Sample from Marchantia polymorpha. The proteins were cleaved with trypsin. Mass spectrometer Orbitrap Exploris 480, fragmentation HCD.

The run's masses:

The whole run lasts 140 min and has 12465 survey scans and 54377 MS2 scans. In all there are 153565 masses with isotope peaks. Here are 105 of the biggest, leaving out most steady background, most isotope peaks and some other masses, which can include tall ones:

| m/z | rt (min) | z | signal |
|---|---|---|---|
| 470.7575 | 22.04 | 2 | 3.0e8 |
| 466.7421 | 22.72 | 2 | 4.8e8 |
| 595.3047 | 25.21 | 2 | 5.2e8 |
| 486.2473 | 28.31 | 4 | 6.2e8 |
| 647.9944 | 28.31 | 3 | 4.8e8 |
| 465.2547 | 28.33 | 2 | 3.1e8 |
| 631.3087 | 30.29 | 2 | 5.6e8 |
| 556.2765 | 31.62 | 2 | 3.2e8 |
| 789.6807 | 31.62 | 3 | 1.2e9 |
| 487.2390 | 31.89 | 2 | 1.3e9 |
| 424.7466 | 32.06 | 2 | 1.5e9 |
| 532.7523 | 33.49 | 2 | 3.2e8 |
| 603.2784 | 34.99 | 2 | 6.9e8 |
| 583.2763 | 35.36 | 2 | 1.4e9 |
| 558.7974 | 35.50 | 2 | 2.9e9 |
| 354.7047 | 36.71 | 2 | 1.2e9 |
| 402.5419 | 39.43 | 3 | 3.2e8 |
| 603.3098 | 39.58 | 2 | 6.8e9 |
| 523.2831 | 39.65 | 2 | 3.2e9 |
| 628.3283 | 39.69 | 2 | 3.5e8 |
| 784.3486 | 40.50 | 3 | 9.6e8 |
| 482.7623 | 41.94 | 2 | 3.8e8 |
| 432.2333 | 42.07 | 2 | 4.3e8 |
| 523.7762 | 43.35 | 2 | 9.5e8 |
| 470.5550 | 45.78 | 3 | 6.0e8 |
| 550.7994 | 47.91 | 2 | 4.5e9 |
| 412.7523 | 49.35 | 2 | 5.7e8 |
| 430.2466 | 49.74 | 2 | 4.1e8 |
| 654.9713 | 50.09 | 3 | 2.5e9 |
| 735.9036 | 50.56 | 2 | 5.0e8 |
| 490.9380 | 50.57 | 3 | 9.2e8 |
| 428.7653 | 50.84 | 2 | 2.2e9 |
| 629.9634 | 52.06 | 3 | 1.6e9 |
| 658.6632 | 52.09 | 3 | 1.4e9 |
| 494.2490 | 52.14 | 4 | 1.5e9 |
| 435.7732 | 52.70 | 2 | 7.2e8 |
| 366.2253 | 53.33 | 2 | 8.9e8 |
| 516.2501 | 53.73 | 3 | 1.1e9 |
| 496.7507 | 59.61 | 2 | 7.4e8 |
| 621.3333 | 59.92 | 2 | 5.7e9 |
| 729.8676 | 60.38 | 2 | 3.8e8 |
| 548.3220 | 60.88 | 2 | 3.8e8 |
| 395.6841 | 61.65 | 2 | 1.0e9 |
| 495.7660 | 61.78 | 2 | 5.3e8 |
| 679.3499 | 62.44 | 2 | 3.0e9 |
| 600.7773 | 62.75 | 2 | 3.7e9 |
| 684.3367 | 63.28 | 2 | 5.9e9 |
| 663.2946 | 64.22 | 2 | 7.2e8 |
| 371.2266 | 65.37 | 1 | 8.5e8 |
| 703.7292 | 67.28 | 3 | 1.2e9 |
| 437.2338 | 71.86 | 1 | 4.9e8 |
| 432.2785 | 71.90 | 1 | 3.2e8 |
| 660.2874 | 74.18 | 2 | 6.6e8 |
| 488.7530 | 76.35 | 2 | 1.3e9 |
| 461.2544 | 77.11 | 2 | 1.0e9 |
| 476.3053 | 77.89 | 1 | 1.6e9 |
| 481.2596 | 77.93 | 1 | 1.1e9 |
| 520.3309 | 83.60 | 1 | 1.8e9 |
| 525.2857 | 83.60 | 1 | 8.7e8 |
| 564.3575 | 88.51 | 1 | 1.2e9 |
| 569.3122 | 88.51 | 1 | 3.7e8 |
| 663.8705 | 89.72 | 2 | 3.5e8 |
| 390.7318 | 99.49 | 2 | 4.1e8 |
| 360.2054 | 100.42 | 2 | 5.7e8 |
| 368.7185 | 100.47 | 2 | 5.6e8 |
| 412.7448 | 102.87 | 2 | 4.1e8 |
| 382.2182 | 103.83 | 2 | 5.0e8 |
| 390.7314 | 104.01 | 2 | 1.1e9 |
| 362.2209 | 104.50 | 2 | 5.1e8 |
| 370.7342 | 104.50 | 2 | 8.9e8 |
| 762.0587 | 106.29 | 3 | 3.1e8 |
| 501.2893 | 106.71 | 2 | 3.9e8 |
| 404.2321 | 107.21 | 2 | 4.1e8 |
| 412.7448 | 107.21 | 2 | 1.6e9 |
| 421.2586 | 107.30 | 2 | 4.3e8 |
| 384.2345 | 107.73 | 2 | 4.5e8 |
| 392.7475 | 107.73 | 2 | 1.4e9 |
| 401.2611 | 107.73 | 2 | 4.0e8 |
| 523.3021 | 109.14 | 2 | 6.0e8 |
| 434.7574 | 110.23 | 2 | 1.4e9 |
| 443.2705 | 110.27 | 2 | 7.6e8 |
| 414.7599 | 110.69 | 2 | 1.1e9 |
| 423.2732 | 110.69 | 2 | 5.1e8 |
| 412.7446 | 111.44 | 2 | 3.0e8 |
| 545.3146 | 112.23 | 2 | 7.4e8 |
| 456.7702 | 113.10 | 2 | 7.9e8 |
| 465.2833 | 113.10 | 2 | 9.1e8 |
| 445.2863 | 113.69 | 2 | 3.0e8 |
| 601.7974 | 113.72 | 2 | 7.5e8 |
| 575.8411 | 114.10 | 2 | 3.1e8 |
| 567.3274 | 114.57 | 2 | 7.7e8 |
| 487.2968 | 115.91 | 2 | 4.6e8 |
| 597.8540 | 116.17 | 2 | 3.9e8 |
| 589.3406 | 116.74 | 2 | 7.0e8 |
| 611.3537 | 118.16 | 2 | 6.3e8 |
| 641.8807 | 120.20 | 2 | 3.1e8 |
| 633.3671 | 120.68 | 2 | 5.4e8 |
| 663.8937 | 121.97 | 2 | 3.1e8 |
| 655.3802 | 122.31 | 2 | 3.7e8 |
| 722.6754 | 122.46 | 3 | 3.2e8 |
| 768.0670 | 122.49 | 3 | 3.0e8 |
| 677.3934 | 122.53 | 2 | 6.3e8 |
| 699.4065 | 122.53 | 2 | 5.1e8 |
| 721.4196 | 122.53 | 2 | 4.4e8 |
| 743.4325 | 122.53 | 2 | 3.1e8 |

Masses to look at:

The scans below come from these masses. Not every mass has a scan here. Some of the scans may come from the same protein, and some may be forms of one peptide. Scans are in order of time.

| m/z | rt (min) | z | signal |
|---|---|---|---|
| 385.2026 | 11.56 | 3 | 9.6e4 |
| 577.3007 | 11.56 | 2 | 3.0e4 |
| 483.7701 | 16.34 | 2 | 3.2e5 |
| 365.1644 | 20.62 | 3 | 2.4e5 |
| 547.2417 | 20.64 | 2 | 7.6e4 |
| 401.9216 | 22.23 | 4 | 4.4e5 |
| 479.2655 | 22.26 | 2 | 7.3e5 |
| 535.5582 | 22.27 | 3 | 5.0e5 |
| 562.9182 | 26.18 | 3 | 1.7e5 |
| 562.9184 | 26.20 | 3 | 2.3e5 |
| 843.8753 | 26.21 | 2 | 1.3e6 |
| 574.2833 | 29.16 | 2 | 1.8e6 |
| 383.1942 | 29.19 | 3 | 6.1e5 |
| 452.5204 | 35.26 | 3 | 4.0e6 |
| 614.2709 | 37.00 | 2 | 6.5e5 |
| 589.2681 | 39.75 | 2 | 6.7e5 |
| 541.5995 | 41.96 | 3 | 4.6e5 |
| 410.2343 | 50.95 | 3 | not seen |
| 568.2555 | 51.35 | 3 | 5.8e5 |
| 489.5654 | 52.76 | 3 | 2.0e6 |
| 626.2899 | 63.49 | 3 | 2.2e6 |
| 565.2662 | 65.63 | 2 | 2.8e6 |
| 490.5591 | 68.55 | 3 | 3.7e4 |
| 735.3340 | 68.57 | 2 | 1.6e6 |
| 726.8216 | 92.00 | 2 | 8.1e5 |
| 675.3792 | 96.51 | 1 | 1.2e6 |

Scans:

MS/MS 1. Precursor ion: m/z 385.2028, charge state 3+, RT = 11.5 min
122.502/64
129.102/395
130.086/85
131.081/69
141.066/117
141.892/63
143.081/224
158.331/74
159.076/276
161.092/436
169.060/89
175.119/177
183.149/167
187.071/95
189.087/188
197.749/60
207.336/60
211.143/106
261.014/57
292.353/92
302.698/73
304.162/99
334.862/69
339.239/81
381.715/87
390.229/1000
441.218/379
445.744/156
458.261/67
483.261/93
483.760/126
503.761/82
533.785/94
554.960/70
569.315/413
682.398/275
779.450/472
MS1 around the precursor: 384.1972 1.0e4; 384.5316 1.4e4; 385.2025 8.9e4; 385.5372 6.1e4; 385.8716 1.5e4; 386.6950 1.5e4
Peak labels:
ion	m/z
int(TG-CO)	131.081
int(TG-H2O)	141.066
int(TG)	159.076
a2	161.092
int(GE-H2O)	169.060
y1	175.119
int(PL-CO)	183.149
int(GE)	187.071
b2	189.087
int(PL)	211.143
y2	304.162
int(PLK)	339.239
y6-NH3++	381.715
y6++	390.229
y3	441.218
y7-H2O++	445.744
y8++	483.261
y9++	533.785
y4	569.315
y5	682.398
y6	779.450
First choice: STGEPLKHER, firm

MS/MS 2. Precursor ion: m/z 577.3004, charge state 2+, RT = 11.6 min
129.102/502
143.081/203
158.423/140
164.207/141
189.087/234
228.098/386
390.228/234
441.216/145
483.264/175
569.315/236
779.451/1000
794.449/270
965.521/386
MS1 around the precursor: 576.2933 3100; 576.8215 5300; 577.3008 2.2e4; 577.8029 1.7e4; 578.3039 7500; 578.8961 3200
Same neutral mass as scan 1, in a different charge state and at about the same time. Shared peaks include scan 1's b2, y3, y4, y6, y6++ and y8++.
Peak labels:
ion	m/z
b2	189.087
b3-H2O	228.098
y6++	390.228
y3	441.216
y8++	483.264
y4	569.315
y6	779.451
y8	965.521
First choice: STGEPLKHER, good

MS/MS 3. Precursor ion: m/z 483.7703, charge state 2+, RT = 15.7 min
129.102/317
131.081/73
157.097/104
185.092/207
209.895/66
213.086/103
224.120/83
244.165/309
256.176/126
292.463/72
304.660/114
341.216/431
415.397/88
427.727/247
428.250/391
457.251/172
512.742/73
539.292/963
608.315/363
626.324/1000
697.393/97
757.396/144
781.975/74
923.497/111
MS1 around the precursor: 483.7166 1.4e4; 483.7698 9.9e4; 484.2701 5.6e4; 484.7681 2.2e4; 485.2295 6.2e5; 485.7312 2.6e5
Peak labels:
ion	m/z
y1-H2O	129.102
int(SP-CO)	157.097
int(SP)	185.092
y2	244.165
b2	256.176
b6-H2O++	304.660
y3	341.216
y4	428.250
b5	539.292
b6-H2O	608.315
b6	626.324
First choice: RVPADSPPK, firm

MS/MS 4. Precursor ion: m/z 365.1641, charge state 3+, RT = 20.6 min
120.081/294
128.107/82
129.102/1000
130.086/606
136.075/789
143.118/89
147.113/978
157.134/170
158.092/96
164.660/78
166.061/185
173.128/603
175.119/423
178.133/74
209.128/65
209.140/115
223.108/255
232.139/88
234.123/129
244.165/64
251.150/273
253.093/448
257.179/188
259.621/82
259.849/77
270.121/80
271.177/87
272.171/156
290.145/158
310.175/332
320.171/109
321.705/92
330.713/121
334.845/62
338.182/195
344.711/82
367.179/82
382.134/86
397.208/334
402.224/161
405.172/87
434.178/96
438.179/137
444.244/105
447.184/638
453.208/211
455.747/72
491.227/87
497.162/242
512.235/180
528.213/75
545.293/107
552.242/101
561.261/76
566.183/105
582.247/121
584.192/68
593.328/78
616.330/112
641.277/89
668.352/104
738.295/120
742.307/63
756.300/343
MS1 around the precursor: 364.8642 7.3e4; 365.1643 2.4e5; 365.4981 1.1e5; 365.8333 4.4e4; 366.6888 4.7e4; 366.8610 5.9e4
Peak labels:
ion	m/z
y1-H2O	129.102
y1-NH3	130.086
immonium Y	136.075
y1	147.113
a2	173.128
int(IH)	251.150
int(HD)	253.093
y2	310.175
b3-H2O	320.171
b3	338.182
int(HDE)	382.134
y3	397.208
y7-H2O++	438.179
y7++	447.184
b4	453.208
int(HDED)	497.162
y4	512.235
b5	582.247
y5	641.277
y6-H2O	738.295
y6	756.300
First choice: SIHDEDSYK, firm

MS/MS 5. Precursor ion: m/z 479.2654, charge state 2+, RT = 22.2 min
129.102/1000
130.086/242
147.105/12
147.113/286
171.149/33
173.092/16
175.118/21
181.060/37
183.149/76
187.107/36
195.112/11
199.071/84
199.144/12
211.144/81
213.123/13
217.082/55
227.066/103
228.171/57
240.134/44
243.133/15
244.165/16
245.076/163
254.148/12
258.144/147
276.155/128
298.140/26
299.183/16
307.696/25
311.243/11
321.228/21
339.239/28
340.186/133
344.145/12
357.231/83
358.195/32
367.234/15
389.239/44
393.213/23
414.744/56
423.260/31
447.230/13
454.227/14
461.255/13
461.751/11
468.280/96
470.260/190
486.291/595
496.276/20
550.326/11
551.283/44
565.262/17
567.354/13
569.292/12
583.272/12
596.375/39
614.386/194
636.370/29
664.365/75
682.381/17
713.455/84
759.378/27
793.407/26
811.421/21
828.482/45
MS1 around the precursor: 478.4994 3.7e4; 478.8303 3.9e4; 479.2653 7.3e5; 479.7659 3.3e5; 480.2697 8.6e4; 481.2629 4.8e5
Peak labels:
ion	m/z
y1-H2O	129.102
y1-NH3	130.086
y1	147.113
int(PL-CO)	183.149
int(PL)	211.144
a2	217.082
b2-H2O	227.066
int(VK)	228.171
int(LE)	243.133
b2	245.076
y2-H2O	258.144
y2	276.155
y5-NH3++	299.183
y5++	307.696
int(KPL)	339.239
int(PLE)	340.186
b3	344.145
y6++	357.231
y3	389.239
y7++	414.744
b4-H2O	454.227
y4-H2O	468.280
precursor-H2O++	470.260
y4	486.291
b5-H2O	551.283
b5	569.292
y5-H2O	596.375
y5	614.386
b6-H2O	664.365
b6	682.381
y6	713.455
b7-H2O	793.407
b7	811.421
y7	828.482
First choice: EDVKPLEK, firm

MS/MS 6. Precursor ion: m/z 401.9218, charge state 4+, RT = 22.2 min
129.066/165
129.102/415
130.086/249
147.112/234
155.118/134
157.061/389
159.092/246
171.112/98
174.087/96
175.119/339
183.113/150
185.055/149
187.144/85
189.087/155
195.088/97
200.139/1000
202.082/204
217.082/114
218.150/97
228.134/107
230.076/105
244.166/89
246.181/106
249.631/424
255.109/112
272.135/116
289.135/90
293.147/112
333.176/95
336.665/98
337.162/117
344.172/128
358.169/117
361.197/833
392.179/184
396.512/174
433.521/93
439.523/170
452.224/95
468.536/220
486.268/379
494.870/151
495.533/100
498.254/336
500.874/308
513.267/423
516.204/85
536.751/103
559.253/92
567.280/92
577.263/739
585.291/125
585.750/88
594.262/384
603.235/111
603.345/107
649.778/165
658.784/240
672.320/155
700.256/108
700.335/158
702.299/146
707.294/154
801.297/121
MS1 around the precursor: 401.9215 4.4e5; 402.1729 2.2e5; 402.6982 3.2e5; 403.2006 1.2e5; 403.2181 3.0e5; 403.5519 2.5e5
Peak labels:
ion	m/z
immonium W	159.092
a2	174.087
y1	175.119
b2-NH3	185.055
int(SE-CO)	189.087
b2	202.082
int(SE)	217.082
y3++	249.631
int(DR)	272.135
y4++	293.147
y5++	336.665
y2-NH3	344.172
y8+++	358.169
y2	361.197
y6-H2O++	392.179
y9+++	396.512
y10+++	439.523
y11+++	468.536
y3	498.254
int(EDRD)	516.204
y8++	536.751
y4-H2O	567.280
y4	585.291
y9-NH3++	585.750
y9++	594.262
y10-H2O++	649.778
y10++	658.784
y5	672.320
y11++	702.299
First choice: SNSEDRDESSHWR, firm

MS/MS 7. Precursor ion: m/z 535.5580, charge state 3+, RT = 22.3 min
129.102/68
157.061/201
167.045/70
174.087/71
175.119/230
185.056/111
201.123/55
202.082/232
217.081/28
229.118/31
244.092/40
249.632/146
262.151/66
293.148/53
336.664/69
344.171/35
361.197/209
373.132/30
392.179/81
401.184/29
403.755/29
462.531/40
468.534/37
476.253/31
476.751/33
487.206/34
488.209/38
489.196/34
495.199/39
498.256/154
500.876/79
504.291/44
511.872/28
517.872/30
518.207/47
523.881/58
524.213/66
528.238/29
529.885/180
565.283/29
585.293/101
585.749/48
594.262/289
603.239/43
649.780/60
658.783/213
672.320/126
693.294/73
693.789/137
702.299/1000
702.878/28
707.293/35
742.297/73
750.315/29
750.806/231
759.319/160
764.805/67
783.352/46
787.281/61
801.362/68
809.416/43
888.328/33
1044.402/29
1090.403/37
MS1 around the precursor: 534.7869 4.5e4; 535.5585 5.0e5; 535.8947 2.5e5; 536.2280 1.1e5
Same neutral mass as scan 6, in a different charge state and at about the same time. The peaks in common include scan 6's y4, y4++, y5, y5++, y9++, y10++, y11++ and y11+++.
Peak labels:
ion	m/z
a2	174.087
y1	175.119
b2-NH3	185.056
b2	202.082
int(SE)	217.081
y3++	249.632
y4++	293.148
y5++	336.664
y2-NH3	344.171
y2	361.197
y6-H2O++	392.179
y6++	401.184
y11+++	468.534
int(SEDR)	488.209
y3	498.256
y8-NH3++	528.238
precursor-NH3+++	529.885
y4	585.293
y9-NH3++	585.749
y9++	594.262
y10-H2O++	649.780
y10++	658.783
y5	672.320
y11-H2O++	693.294
y11-NH3++	693.789
y11++	702.299
y12-H2O++	750.315
y12-NH3++	750.806
y12++	759.319
y6-H2O	783.352
b7-NH3	787.281
y6	801.362
First choice: SNSEDRDESSHWR, firm

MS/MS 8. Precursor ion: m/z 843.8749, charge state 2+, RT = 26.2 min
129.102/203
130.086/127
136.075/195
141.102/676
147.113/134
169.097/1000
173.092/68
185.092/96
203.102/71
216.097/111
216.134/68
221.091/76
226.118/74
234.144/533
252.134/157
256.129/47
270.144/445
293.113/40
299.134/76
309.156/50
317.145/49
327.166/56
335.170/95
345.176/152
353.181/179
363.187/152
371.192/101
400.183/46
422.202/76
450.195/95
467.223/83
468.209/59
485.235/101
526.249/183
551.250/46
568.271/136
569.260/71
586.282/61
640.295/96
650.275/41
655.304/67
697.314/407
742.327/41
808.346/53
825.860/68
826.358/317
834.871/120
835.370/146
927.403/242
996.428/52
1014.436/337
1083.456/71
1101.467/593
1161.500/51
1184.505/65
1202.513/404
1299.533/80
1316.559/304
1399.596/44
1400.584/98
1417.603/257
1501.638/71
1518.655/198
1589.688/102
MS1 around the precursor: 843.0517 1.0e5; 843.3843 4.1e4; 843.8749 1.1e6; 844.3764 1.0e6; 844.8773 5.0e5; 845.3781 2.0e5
Peak labels:
ion	m/z
y1-H2O	129.102
y1-NH3	130.086
immonium Y	136.075
a2	141.102
y1	147.113
b2	169.097
int(AT)	173.092
int(TT-H2O)	185.092
int(TT)	203.102
int(TN)	216.097
y2-H2O	216.134
y2	234.144
b3-H2O	252.134
b3	270.144
int(YE)	293.113
int(TTN-H2O)	299.134
int(TTN)	317.145
y3-H2O	345.176
b4-H2O	353.181
y3	363.187
b4	371.192
b5-H2O	467.223
b5-NH3	468.209
b5	485.235
y4	526.249
b6-H2O	568.271
b6-NH3	569.260
b6	586.282
y5	640.295
y12-NH3++	650.275
b7-H2O	655.304
y6	697.314
y7-H2O	808.346
y7	826.358
precursor-H2O++	834.871
precursor-H2O++ isotope	835.370
y8	927.403
y9-H2O	996.428
y9	1014.436
y10-H2O	1083.456
y10	1101.467
b12	1161.500
y11-H2O	1184.505
y11	1202.513
y12-NH3	1299.533
y12	1316.559
y13-H2O	1399.596
y13-NH3	1400.584
y13	1417.603
y14-NH3	1501.638
y14	1518.655
y15	1589.688
First choice: PATTNTSSTEGNYESK, firm

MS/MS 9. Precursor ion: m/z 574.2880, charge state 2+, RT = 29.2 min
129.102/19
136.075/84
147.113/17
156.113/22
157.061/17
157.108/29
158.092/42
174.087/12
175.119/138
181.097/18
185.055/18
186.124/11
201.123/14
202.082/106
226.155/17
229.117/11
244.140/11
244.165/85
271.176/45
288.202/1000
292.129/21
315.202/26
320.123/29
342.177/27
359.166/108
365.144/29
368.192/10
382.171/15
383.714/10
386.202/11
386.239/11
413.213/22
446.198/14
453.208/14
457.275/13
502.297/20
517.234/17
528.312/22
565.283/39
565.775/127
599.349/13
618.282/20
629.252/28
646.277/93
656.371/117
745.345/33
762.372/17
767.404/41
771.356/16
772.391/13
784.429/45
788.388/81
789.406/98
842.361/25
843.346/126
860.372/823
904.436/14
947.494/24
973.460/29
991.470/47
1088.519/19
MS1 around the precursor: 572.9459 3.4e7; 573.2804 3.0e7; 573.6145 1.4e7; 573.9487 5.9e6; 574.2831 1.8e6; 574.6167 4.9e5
Peak labels:
ion	m/z
y1-H2O	157.108
y1-NH3	158.092
y1	175.119
int(EV-CO)	201.123
int(EV)	229.117
b2	244.140
y2-NH3	271.176
y2	288.202
b3	359.166
y3-NH3	386.202
b4	446.198
y4	502.297
b5	517.234
precursor-H2O++	565.283
precursor-NH3++	565.775
a6	618.282
b6-NH3	629.252
b6	646.277
b7	745.345
y7	789.406
b8-H2O	842.361
b8-NH3	843.346
b8	860.372
y8	904.436
b9	973.460
y9	991.470
First choice: RSDSAEVDLR, firm

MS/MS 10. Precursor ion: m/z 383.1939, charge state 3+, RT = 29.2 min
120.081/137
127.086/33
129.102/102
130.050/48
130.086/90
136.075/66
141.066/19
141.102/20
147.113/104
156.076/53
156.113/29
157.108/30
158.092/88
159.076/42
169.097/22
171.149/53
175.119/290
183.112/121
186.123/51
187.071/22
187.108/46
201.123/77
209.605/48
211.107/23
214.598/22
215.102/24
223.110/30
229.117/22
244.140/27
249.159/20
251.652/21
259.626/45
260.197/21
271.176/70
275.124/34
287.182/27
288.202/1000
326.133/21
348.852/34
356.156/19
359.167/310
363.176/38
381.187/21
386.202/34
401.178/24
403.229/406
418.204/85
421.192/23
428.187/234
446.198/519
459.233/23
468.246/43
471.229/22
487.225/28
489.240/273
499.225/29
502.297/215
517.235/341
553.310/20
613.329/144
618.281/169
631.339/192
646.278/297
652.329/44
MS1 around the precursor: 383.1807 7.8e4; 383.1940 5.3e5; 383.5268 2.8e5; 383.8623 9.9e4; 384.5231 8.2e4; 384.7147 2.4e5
Same neutral mass as scan 9, at another charge and at about the same time. The peaks in common include that scan's b2, b3, b4, b5, b6, y1, y2 and y4.
Peak labels:
ion	m/z
int(SA-H2O)	141.066
y1-H2O	157.108
y1-NH3	158.092
int(SA)	159.076
y1	175.119
int(VD-CO)	187.108
int(EV-CO)	201.123
int(EV-H2O)	211.107
b4-H2O++	214.598
int(VD)	215.102
int(EV)	229.117
b2	244.140
y4++	251.652
y2-NH3	271.176
y2	288.202
b3	359.167
y3-NH3	386.202
y3	403.229
a4	418.204
b4-H2O	428.187
b4	446.198
a5	489.240
b5-H2O	499.225
y4	502.297
b5	517.235
y5-H2O	613.329
a6	618.281
y5	631.339
b6	646.278
First choice: RSDSAEVDLR, firm

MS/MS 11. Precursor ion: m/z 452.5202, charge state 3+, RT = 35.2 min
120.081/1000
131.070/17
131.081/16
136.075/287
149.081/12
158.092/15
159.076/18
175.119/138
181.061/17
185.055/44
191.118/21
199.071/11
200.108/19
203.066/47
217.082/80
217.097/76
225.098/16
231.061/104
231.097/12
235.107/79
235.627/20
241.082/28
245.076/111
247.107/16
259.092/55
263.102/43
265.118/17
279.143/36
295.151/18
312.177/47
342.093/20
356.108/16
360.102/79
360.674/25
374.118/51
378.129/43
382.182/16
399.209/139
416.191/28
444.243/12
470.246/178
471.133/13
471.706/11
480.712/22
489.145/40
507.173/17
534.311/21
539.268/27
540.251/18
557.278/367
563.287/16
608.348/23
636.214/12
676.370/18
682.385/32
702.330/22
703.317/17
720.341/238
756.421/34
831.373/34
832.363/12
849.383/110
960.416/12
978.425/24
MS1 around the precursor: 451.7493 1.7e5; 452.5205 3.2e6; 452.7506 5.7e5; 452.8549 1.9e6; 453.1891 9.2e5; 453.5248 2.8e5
Peak labels:
ion	m/z
immonium F	120.081
int(SA-CO)	131.081
immonium Y	136.075
y1-NH3	158.092
int(SA)	159.076
y1	175.119
y3++	200.108
int(DD-CO)	203.066
int(DE-CO)	217.082
int(SH)	225.098
int(DD)	231.061
int(EE-CO)	231.097
a2	235.107
y4++	235.627
int(EE-H2O)	241.082
int(DE)	245.076
int(EE)	259.092
b2	263.102
y5++	279.143
y2-NH3	295.151
y2	312.177
int(DDE-H2O)	342.093
int(DEE-H2O)	356.108
int(DDE)	360.102
y6++	360.674
int(DEE)	374.118
b3	378.129
y3-NH3	382.182
y3	399.209
y7-H2O++	416.191
y4	470.246
y8-H2O++	480.712
int(DDEE)	489.145
b4	507.173
y5-H2O	539.268
y5-NH3	540.251
y5	557.278
b5	636.214
y6-H2O	702.330
y6-NH3	703.317
y6	720.341
y7-H2O	831.373
y7-NH3	832.363
y7	849.383
y8-H2O	960.416
y8	978.425
First choice: FDDEEYSASHR, firm

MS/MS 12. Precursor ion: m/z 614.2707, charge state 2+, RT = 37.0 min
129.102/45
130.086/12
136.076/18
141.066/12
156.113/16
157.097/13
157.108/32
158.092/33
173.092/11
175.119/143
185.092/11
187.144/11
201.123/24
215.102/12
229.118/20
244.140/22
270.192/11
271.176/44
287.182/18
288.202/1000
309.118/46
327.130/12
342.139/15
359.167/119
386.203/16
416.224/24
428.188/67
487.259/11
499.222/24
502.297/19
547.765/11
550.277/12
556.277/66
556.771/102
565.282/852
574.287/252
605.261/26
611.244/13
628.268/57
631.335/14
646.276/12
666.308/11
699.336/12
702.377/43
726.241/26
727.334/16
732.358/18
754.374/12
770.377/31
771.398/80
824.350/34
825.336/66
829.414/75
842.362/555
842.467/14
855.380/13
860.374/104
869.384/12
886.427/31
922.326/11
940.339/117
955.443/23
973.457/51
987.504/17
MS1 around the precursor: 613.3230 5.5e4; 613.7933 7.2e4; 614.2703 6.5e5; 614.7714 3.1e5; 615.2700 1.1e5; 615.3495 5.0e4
Compared with scan 9, the neutral mass is about 79.97 Da heavier. The peaks in common include scan 9's b2, b3, y1, y2 and y4. Shifted by that mass: that scan's b6 to 726.241, b8 to 940.339.
Peak labels:
ion	m/z
y1-H2O	157.108
y1-NH3	158.092
y1	175.119
int(EV-CO)	201.123
int(VD)	215.102
int(EV)	229.118
b2	244.140
y2-H2O	270.192
y2-NH3	271.176
y2	288.202
b3-NH3	342.139
b3	359.167
y3-NH3	386.203
b4-H3PO4	428.188
b5-H3PO4	499.222
y4	502.297
precursor-H3PO4++	565.282
precursor-H2O++	605.261
b6-H3PO4	628.268
y5	631.335
y6	702.377
b6	726.241
b7-H3PO4	727.334
y7-H3PO4	771.398
b8-H3PO4	842.362
y8-H3PO4	886.427
b8-H2O	922.326
b8	940.339
b9-H3PO4	955.443
y9-H3PO4	973.457
First choice: RSDS[Phospho]AEVDLR, firm

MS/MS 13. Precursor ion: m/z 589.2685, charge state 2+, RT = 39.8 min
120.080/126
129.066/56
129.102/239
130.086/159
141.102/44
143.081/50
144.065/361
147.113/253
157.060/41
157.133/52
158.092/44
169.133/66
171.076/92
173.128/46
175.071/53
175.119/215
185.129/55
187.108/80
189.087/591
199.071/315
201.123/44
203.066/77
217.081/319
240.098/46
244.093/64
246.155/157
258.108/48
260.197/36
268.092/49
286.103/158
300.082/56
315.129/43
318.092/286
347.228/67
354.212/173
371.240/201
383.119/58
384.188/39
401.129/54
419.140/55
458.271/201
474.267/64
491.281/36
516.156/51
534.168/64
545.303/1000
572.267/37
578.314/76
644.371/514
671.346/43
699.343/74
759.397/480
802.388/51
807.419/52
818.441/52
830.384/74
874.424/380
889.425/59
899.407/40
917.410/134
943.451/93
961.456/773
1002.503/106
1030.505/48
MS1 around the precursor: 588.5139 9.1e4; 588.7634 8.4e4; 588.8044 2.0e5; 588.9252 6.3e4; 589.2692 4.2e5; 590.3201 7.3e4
Peak labels:
ion	m/z
int(SS-H2O)	157.060
y1-NH3	158.092
int(SS)	175.071
y1	175.119
int(VS)	187.108
a2	189.087
b2-H2O	199.071
int(SD)	203.066
b2	217.081
b3-H2O	286.103
int(SDD-H2O)	300.082
int(SDD)	318.092
y3-NH3	354.212
y3	371.240
b4-H2O	401.129
b4	419.140
y4	458.271
b5-H2O	516.156
b5	534.168
y5	545.303
y6	644.371
y7	759.397
y8	874.424
y9-H2O	943.451
y9	961.456
First choice: DTSDDVSSPVR, firm

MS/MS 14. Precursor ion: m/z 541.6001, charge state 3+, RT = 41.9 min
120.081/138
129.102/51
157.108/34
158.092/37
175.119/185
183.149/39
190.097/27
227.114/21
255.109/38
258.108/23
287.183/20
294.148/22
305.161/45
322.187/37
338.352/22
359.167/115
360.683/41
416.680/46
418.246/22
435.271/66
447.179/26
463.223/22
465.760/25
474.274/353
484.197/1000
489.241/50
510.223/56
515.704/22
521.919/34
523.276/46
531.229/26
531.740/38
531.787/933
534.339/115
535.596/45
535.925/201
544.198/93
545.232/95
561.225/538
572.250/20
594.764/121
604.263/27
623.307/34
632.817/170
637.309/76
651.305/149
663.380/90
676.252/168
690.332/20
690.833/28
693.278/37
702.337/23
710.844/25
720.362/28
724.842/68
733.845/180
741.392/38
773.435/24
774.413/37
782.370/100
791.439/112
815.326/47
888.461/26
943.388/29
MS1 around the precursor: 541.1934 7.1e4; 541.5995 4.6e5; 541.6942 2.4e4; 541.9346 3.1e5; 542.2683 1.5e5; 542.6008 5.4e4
Peak labels:
ion	m/z
immonium F	120.081
y1-H2O	157.108
y1-NH3	158.092
y1	175.119
b2-NH3	227.114
int(QE)	258.108
y2-NH3	305.161
y2	322.187
b3	359.167
b7++	416.680
y3-NH3	418.246
y3	435.271
y7-NH3++	465.760
y7++	474.274
y8-NH3++	523.276
y8++	531.787
y4	534.339
precursor-H2O+++	535.596
precursor-NH3+++	535.925
b5-NH3	544.198
b9++	545.232
b5	561.225
b10++	594.764
y10++	632.817
b11++	651.305
y5	663.380
b6	676.252
y11++	690.332
y11++ isotope	690.833
b12++	724.842
y12++	733.845
y6-H2O	773.435
y6-NH3	774.413
y6	791.439
b7-NH3	815.326
b8-NH3	943.388
First choice: RSDSDDRQEVLFR, firm

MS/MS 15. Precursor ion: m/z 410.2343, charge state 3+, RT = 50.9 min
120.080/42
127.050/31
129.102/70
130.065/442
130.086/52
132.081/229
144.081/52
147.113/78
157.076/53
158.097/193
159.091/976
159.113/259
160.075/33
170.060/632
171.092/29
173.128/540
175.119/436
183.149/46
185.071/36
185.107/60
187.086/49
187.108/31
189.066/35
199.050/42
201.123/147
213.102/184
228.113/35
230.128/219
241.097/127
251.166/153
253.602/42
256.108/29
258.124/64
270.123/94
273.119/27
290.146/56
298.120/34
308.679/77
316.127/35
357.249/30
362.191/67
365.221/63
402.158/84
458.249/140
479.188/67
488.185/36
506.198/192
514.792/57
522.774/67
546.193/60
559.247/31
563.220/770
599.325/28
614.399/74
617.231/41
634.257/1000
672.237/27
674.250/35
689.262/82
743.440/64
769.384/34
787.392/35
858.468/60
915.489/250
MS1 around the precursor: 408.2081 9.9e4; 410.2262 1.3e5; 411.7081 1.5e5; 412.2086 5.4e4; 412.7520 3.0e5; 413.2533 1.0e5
Peak labels:
ion	m/z
y1-H2O	129.102
y1-NH3	130.086
y1	147.113
a2	173.128
b2	201.123
y3	357.249
y8++	458.249
y9++	514.792
y5	614.399
y6	743.440
y7	858.468
y8	915.489
First choice: SLIGDETRPLK, firm

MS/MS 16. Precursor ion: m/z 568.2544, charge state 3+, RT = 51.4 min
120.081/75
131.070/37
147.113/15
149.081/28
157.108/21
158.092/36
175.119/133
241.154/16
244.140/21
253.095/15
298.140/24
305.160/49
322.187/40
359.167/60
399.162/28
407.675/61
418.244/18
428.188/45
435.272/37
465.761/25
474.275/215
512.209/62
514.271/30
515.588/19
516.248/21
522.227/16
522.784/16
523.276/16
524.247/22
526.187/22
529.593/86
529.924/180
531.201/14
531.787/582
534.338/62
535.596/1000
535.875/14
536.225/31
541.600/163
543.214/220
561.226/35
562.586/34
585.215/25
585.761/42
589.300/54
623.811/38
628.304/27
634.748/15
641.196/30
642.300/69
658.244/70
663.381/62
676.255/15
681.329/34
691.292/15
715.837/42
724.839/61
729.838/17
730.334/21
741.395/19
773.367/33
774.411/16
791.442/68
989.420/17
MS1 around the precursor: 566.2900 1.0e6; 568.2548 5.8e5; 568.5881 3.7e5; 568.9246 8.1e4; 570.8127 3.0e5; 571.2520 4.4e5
Compared with scan 14, this peptide measures about 79.96 Da heavier. Shared peaks include scan 14's y1, y2, y3, y4, y5, y6, y7++ and y8++. Shifted by that mass, divided by the ion's charge: scan 14's b5 to 641.196, b9++ to 585.215, b10++ to 634.748, b11++ to 691.292.
Peak labels:
ion	m/z
immonium F	120.081
y1-H2O	157.108
y1-NH3	158.092
y1	175.119
b2	244.140
y2-NH3	305.160
y2	322.187
b3	359.167
b7-H3PO4++	407.675
y3-NH3	418.244
b4-H3PO4	428.188
y3	435.272
y7-NH3++	465.761
y7++	474.275
y8-H2O++	522.784
y8-NH3++	523.276
y8++	531.787
y4	534.338
precursor-H3PO4+++	535.596
b9-H3PO4++	536.225
b5-H3PO4	543.214
precursor-NH3+++	562.586
b9++	585.215
b10-H3PO4++	585.761
y9++	589.300
y10-H3PO4++	623.811
b10++	634.748
b5	641.196
b11-H3PO4++	642.300
b6-H3PO4	658.244
y5	663.381
y11-H3PO4++	681.329
b11++	691.292
b12-H3PO4++	715.837
y12-H3PO4++	724.839
y6-NH3	774.411
y6	791.442
First choice: RSDS[Phospho]DDRQEVLFR, firm

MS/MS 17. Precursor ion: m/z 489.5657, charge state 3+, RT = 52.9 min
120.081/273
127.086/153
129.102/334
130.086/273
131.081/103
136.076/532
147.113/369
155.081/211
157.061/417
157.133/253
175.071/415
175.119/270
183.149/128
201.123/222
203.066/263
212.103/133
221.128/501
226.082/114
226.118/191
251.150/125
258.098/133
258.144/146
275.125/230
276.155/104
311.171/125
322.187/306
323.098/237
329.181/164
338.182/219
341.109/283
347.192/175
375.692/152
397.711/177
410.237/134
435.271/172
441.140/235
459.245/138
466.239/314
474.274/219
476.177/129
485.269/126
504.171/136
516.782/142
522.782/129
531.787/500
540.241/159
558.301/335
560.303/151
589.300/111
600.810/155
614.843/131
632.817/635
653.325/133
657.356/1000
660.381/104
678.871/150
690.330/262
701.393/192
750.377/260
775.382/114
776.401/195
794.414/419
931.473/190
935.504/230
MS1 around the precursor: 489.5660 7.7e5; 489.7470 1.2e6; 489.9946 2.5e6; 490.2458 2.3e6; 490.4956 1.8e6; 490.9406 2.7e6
Against scan 14, this peptide measures about 156.10 Da lighter. The peaks in common include that scan's y1, y2, y3, y7++, y8++, y10++ and y11++. Shifted by that mass: that scan's b3 to 203.066 (b2 here).
Peak labels:
ion	m/z
immonium F	120.081
a2	175.071
y1	175.119
b2	203.066
y2	322.187
y3	435.271
y7++	474.274
y8-H2O++	522.782
y8++	531.787
y9++	589.300
y10++	632.817
y11++	690.330
First choice: SDSDDRQEVLFR, firm

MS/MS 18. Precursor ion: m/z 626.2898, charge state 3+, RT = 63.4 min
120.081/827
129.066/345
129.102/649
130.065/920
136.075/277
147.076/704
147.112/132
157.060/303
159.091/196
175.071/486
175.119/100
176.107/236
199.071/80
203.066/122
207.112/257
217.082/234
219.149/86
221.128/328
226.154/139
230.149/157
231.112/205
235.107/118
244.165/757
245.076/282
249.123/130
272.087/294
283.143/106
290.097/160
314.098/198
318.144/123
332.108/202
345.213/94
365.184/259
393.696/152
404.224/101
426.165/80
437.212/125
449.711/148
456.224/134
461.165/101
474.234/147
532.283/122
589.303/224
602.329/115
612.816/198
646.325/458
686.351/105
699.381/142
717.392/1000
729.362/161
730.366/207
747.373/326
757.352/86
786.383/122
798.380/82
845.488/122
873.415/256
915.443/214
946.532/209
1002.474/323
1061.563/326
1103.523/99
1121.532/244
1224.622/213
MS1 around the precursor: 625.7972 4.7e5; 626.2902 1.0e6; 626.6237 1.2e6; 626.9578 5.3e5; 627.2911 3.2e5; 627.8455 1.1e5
Peak labels:
ion	m/z
immonium F	120.081
y1-H2O	129.102
immonium Y	136.075
a2	147.076
y1	147.112
b2-H2O	157.060
b2	175.071
int(ES-H2O)	199.071
int(SD)	203.066
int(SF-CO)	207.112
int(ES)	217.082
y2-H2O	226.154
int(TK)	230.149
int(SF)	235.107
y2	244.165
int(DE)	245.076
b3-H2O	272.087
b3	290.097
int(SDE-H2O)	314.098
int(SDE)	332.108
y3	345.213
int(FYD)	426.165
int(PGFAT)	474.234
y6-H2O	602.329
y11++	612.816
y12++	686.351
y7-H2O	699.381
y7	717.392
y8	845.488
y9	946.532
y10	1061.563
y11	1224.622
First choice: SSDESFYDTKPGFATPK, firm

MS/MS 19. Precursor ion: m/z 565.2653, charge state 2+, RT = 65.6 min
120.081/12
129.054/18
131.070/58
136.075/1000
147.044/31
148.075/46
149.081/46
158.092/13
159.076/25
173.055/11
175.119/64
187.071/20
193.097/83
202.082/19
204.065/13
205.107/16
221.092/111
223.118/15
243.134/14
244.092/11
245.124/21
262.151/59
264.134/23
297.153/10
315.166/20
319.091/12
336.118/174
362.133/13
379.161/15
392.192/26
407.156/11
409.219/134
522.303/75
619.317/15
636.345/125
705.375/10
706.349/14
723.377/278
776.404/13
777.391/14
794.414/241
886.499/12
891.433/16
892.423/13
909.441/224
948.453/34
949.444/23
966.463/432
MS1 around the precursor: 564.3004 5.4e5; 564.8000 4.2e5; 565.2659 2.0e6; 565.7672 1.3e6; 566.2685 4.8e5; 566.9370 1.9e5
Peak labels:
ion	m/z
immonium F	120.081
immonium Y	136.075
y1-NH3	158.092
int(AS)	159.076
int(GD)	173.055
y1	175.119
int(DA)	187.071
a2	193.097
int(SN)	202.082
b2	221.092
int(GDA)	244.092
y2-NH3	245.124
y2	262.151
int(SNI-H2O)	297.153
int(SNI)	315.166
b3	336.118
a4	379.161
y3-NH3	392.192
b4	407.156
y3	409.219
y4	522.303
y5-NH3	619.317
y5	636.345
y6-NH3	706.349
y6	723.377
y7-H2O	776.404
y7-NH3	777.391
y7	794.414
y8-H2O	891.433
y8-NH3	892.423
y8	909.441
y9-H2O	948.453
y9-NH3	949.444
y9	966.463
First choice: YGDASNIFSR, firm

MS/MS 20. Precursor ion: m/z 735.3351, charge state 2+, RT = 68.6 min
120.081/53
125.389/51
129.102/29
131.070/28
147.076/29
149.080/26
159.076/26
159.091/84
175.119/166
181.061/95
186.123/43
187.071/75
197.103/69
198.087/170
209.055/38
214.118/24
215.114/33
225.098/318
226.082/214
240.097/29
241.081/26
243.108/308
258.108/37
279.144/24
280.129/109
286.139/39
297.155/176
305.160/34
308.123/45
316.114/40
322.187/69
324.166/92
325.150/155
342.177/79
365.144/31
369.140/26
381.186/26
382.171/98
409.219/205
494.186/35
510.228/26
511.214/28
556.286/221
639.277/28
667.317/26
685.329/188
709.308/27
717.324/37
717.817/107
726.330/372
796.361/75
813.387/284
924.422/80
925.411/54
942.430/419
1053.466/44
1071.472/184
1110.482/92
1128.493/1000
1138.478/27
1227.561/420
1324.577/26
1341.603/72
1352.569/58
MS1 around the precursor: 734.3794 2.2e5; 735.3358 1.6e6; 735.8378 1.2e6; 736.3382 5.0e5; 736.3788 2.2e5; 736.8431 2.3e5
Peak labels:
ion	m/z
immonium F	120.081
int(GE-CO)	159.076
y1	175.119
int(NV-CO)	186.123
int(GE)	187.071
int(NV)	214.118
a2	215.114
b2-H2O	225.098
b2-NH3	226.082
int(EQ-H2O)	240.097
b2	243.108
int(EQ)	258.108
int(VGE)	286.139
y2-NH3	305.160
int(GEE)	316.114
y2	322.187
b3-H2O	324.166
b3-NH3	325.150
b3	342.177
b4-H2O	381.186
b4-NH3	382.171
y3	409.219
b5-H2O	510.228
b5-NH3	511.214
y4	556.286
b6-H2O	639.277
y5-H2O	667.317
y5	685.329
precursor-H2O++	726.330
y6-NH3	796.361
y6	813.387
y7-H2O	924.422
y7-NH3	925.411
y7	942.430
y8-H2O	1053.466
y8	1071.472
y9-H2O	1110.482
y9	1128.493
y10	1227.561
y11-NH3	1324.577
y11	1341.603
First choice: QNVGEEQEFSFR, firm

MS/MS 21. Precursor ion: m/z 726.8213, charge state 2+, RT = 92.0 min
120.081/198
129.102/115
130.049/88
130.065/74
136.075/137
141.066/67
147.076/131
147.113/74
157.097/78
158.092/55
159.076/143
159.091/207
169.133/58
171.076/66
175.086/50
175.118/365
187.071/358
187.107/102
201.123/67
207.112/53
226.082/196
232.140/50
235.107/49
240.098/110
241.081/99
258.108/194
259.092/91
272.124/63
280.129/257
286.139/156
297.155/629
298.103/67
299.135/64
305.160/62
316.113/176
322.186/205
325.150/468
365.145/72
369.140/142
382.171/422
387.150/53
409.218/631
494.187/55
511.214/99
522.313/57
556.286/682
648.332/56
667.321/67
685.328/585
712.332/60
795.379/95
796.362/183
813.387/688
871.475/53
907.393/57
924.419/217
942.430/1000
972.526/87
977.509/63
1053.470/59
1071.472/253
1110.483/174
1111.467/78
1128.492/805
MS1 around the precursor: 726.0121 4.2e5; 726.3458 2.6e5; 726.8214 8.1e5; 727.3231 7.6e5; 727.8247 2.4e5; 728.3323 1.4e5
Relative to scan 20, the neutral mass is about 17.03 Da lighter. The peaks in common include scan 20's y2, y3, y4, y5, y6, y7, y8 and y9. Moved by the same mass: that scan's b2 to 226.082, b3 to 325.150.
Peak labels:
ion	m/z
immonium F	120.081
int(VG-CO)	129.102
int(VG)	157.097
y1-NH3	158.092
int(GE-CO)	159.076
y1	175.118
int(GE)	187.071
int(FS-CO)	207.112
b2	226.082
int(FS)	235.107
int(EQ-H2O)	240.098
int(EE-H2O)	241.081
int(EQ)	258.108
int(EE)	259.092
int(VGE)	286.139
a3	297.155
int(GEE-H2O)	298.103
y2-NH3	305.160
int(GEE)	316.113
y2	322.186
b3	325.150
b4-NH3	365.145
int(EEQ-H2O)	369.140
b4	382.171
int(EEQ)	387.150
y3	409.218
b5-NH3	494.187
b5	511.214
y4	556.286
y5-H2O	667.321
y5	685.328
y6-H2O	795.379
y6-NH3	796.362
y6	813.387
y7-H2O	924.419
y7	942.430
y8-H2O	1053.470
y8	1071.472
y9-H2O	1110.483
y9-NH3	1111.467
y9	1128.492
First choice: [Gln->pyro-Glu]-QNVGEEQEFSFR, firm

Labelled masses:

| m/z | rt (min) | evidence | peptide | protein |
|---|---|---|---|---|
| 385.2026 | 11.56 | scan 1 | STGEPLKHER | IST1-like protein (A0A176WPP9) |
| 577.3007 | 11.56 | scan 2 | STGEPLKHER | IST1-like protein (A0A176WPP9) |
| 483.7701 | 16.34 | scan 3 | RVPADSPPK | IST1-like protein (A0A176WPP9) |
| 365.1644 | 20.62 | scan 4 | SIHDEDSYK | IST1-like protein (A0A176WPP9) |
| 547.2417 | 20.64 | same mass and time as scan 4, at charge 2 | SIHDEDSYK | IST1-like protein (A0A176WPP9) |
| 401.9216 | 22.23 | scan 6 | SNSEDRDESSHWR | IST1-like protein (A0A176WPP9) |
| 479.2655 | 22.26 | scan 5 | EDVKPLEK | IST1-like protein (A0A176WPP9) |
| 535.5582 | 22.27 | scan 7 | SNSEDRDESSHWR | IST1-like protein (A0A176WPP9) |
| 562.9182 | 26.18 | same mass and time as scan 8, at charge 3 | PATTNTSSTEGNYESK | IST1-like protein (A0A176WPP9) |
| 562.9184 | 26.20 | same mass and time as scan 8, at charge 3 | PATTNTSSTEGNYESK | IST1-like protein (A0A176WPP9) |
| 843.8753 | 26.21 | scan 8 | PATTNTSSTEGNYESK | IST1-like protein (A0A176WPP9) |
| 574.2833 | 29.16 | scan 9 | RSDSAEVDLR | IST1-like protein (A0A176WPP9) |
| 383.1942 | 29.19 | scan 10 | RSDSAEVDLR | IST1-like protein (A0A176WPP9) |
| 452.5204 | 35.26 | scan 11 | FDDEEYSASHR | IST1-like protein (A0A176WPP9) |
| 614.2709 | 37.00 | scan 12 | RSDS[Phospho]AEVDLR | IST1-like protein (A0A176WPP9) |
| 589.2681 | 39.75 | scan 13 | DTSDDVSSPVR | IST1-like protein (A0A176WPP9) |
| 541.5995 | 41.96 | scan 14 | RSDSDDRQEVLFR | IST1-like protein (A0A176WPP9) |
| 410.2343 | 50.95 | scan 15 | SLIGDETRPLK | IST1-like protein (A0A176WPP9) |
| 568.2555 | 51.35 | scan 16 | RSDS[Phospho]DDRQEVLFR | IST1-like protein (A0A176WPP9) |
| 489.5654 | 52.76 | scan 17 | SDSDDRQEVLFR | IST1-like protein (A0A176WPP9) |
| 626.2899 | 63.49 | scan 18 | SSDESFYDTKPGFATPK | IST1-like protein (A0A176WPP9) |
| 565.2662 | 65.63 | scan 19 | YGDASNIFSR | IST1-like protein (A0A176WPP9) |
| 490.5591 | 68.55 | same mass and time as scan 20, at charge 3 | QNVGEEQEFSFR | IST1-like protein (A0A176WPP9) |
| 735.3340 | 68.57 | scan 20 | QNVGEEQEFSFR | IST1-like protein (A0A176WPP9) |
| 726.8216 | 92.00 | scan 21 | [Gln->pyro-Glu]-QNVGEEQEFSFR | IST1-like protein (A0A176WPP9) |
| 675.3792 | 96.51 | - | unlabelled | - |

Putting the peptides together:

- Scans 1, 2, 3, 4, 5, 6, 7, 8, 9, 10, 11, 12, 13, 14, 15, 16, 17, 18, 19, 20 and 21: 15 peptides of IST1-like protein (AXG93_2528s1700, A0A176WPP9). These scans cover residues 357-365, 371-386, 486-495, 517-528, 543-555, 580-592, 683-692, 703-740, 746-754, 801-808, 842-852 and 874-884 of its 980 residues.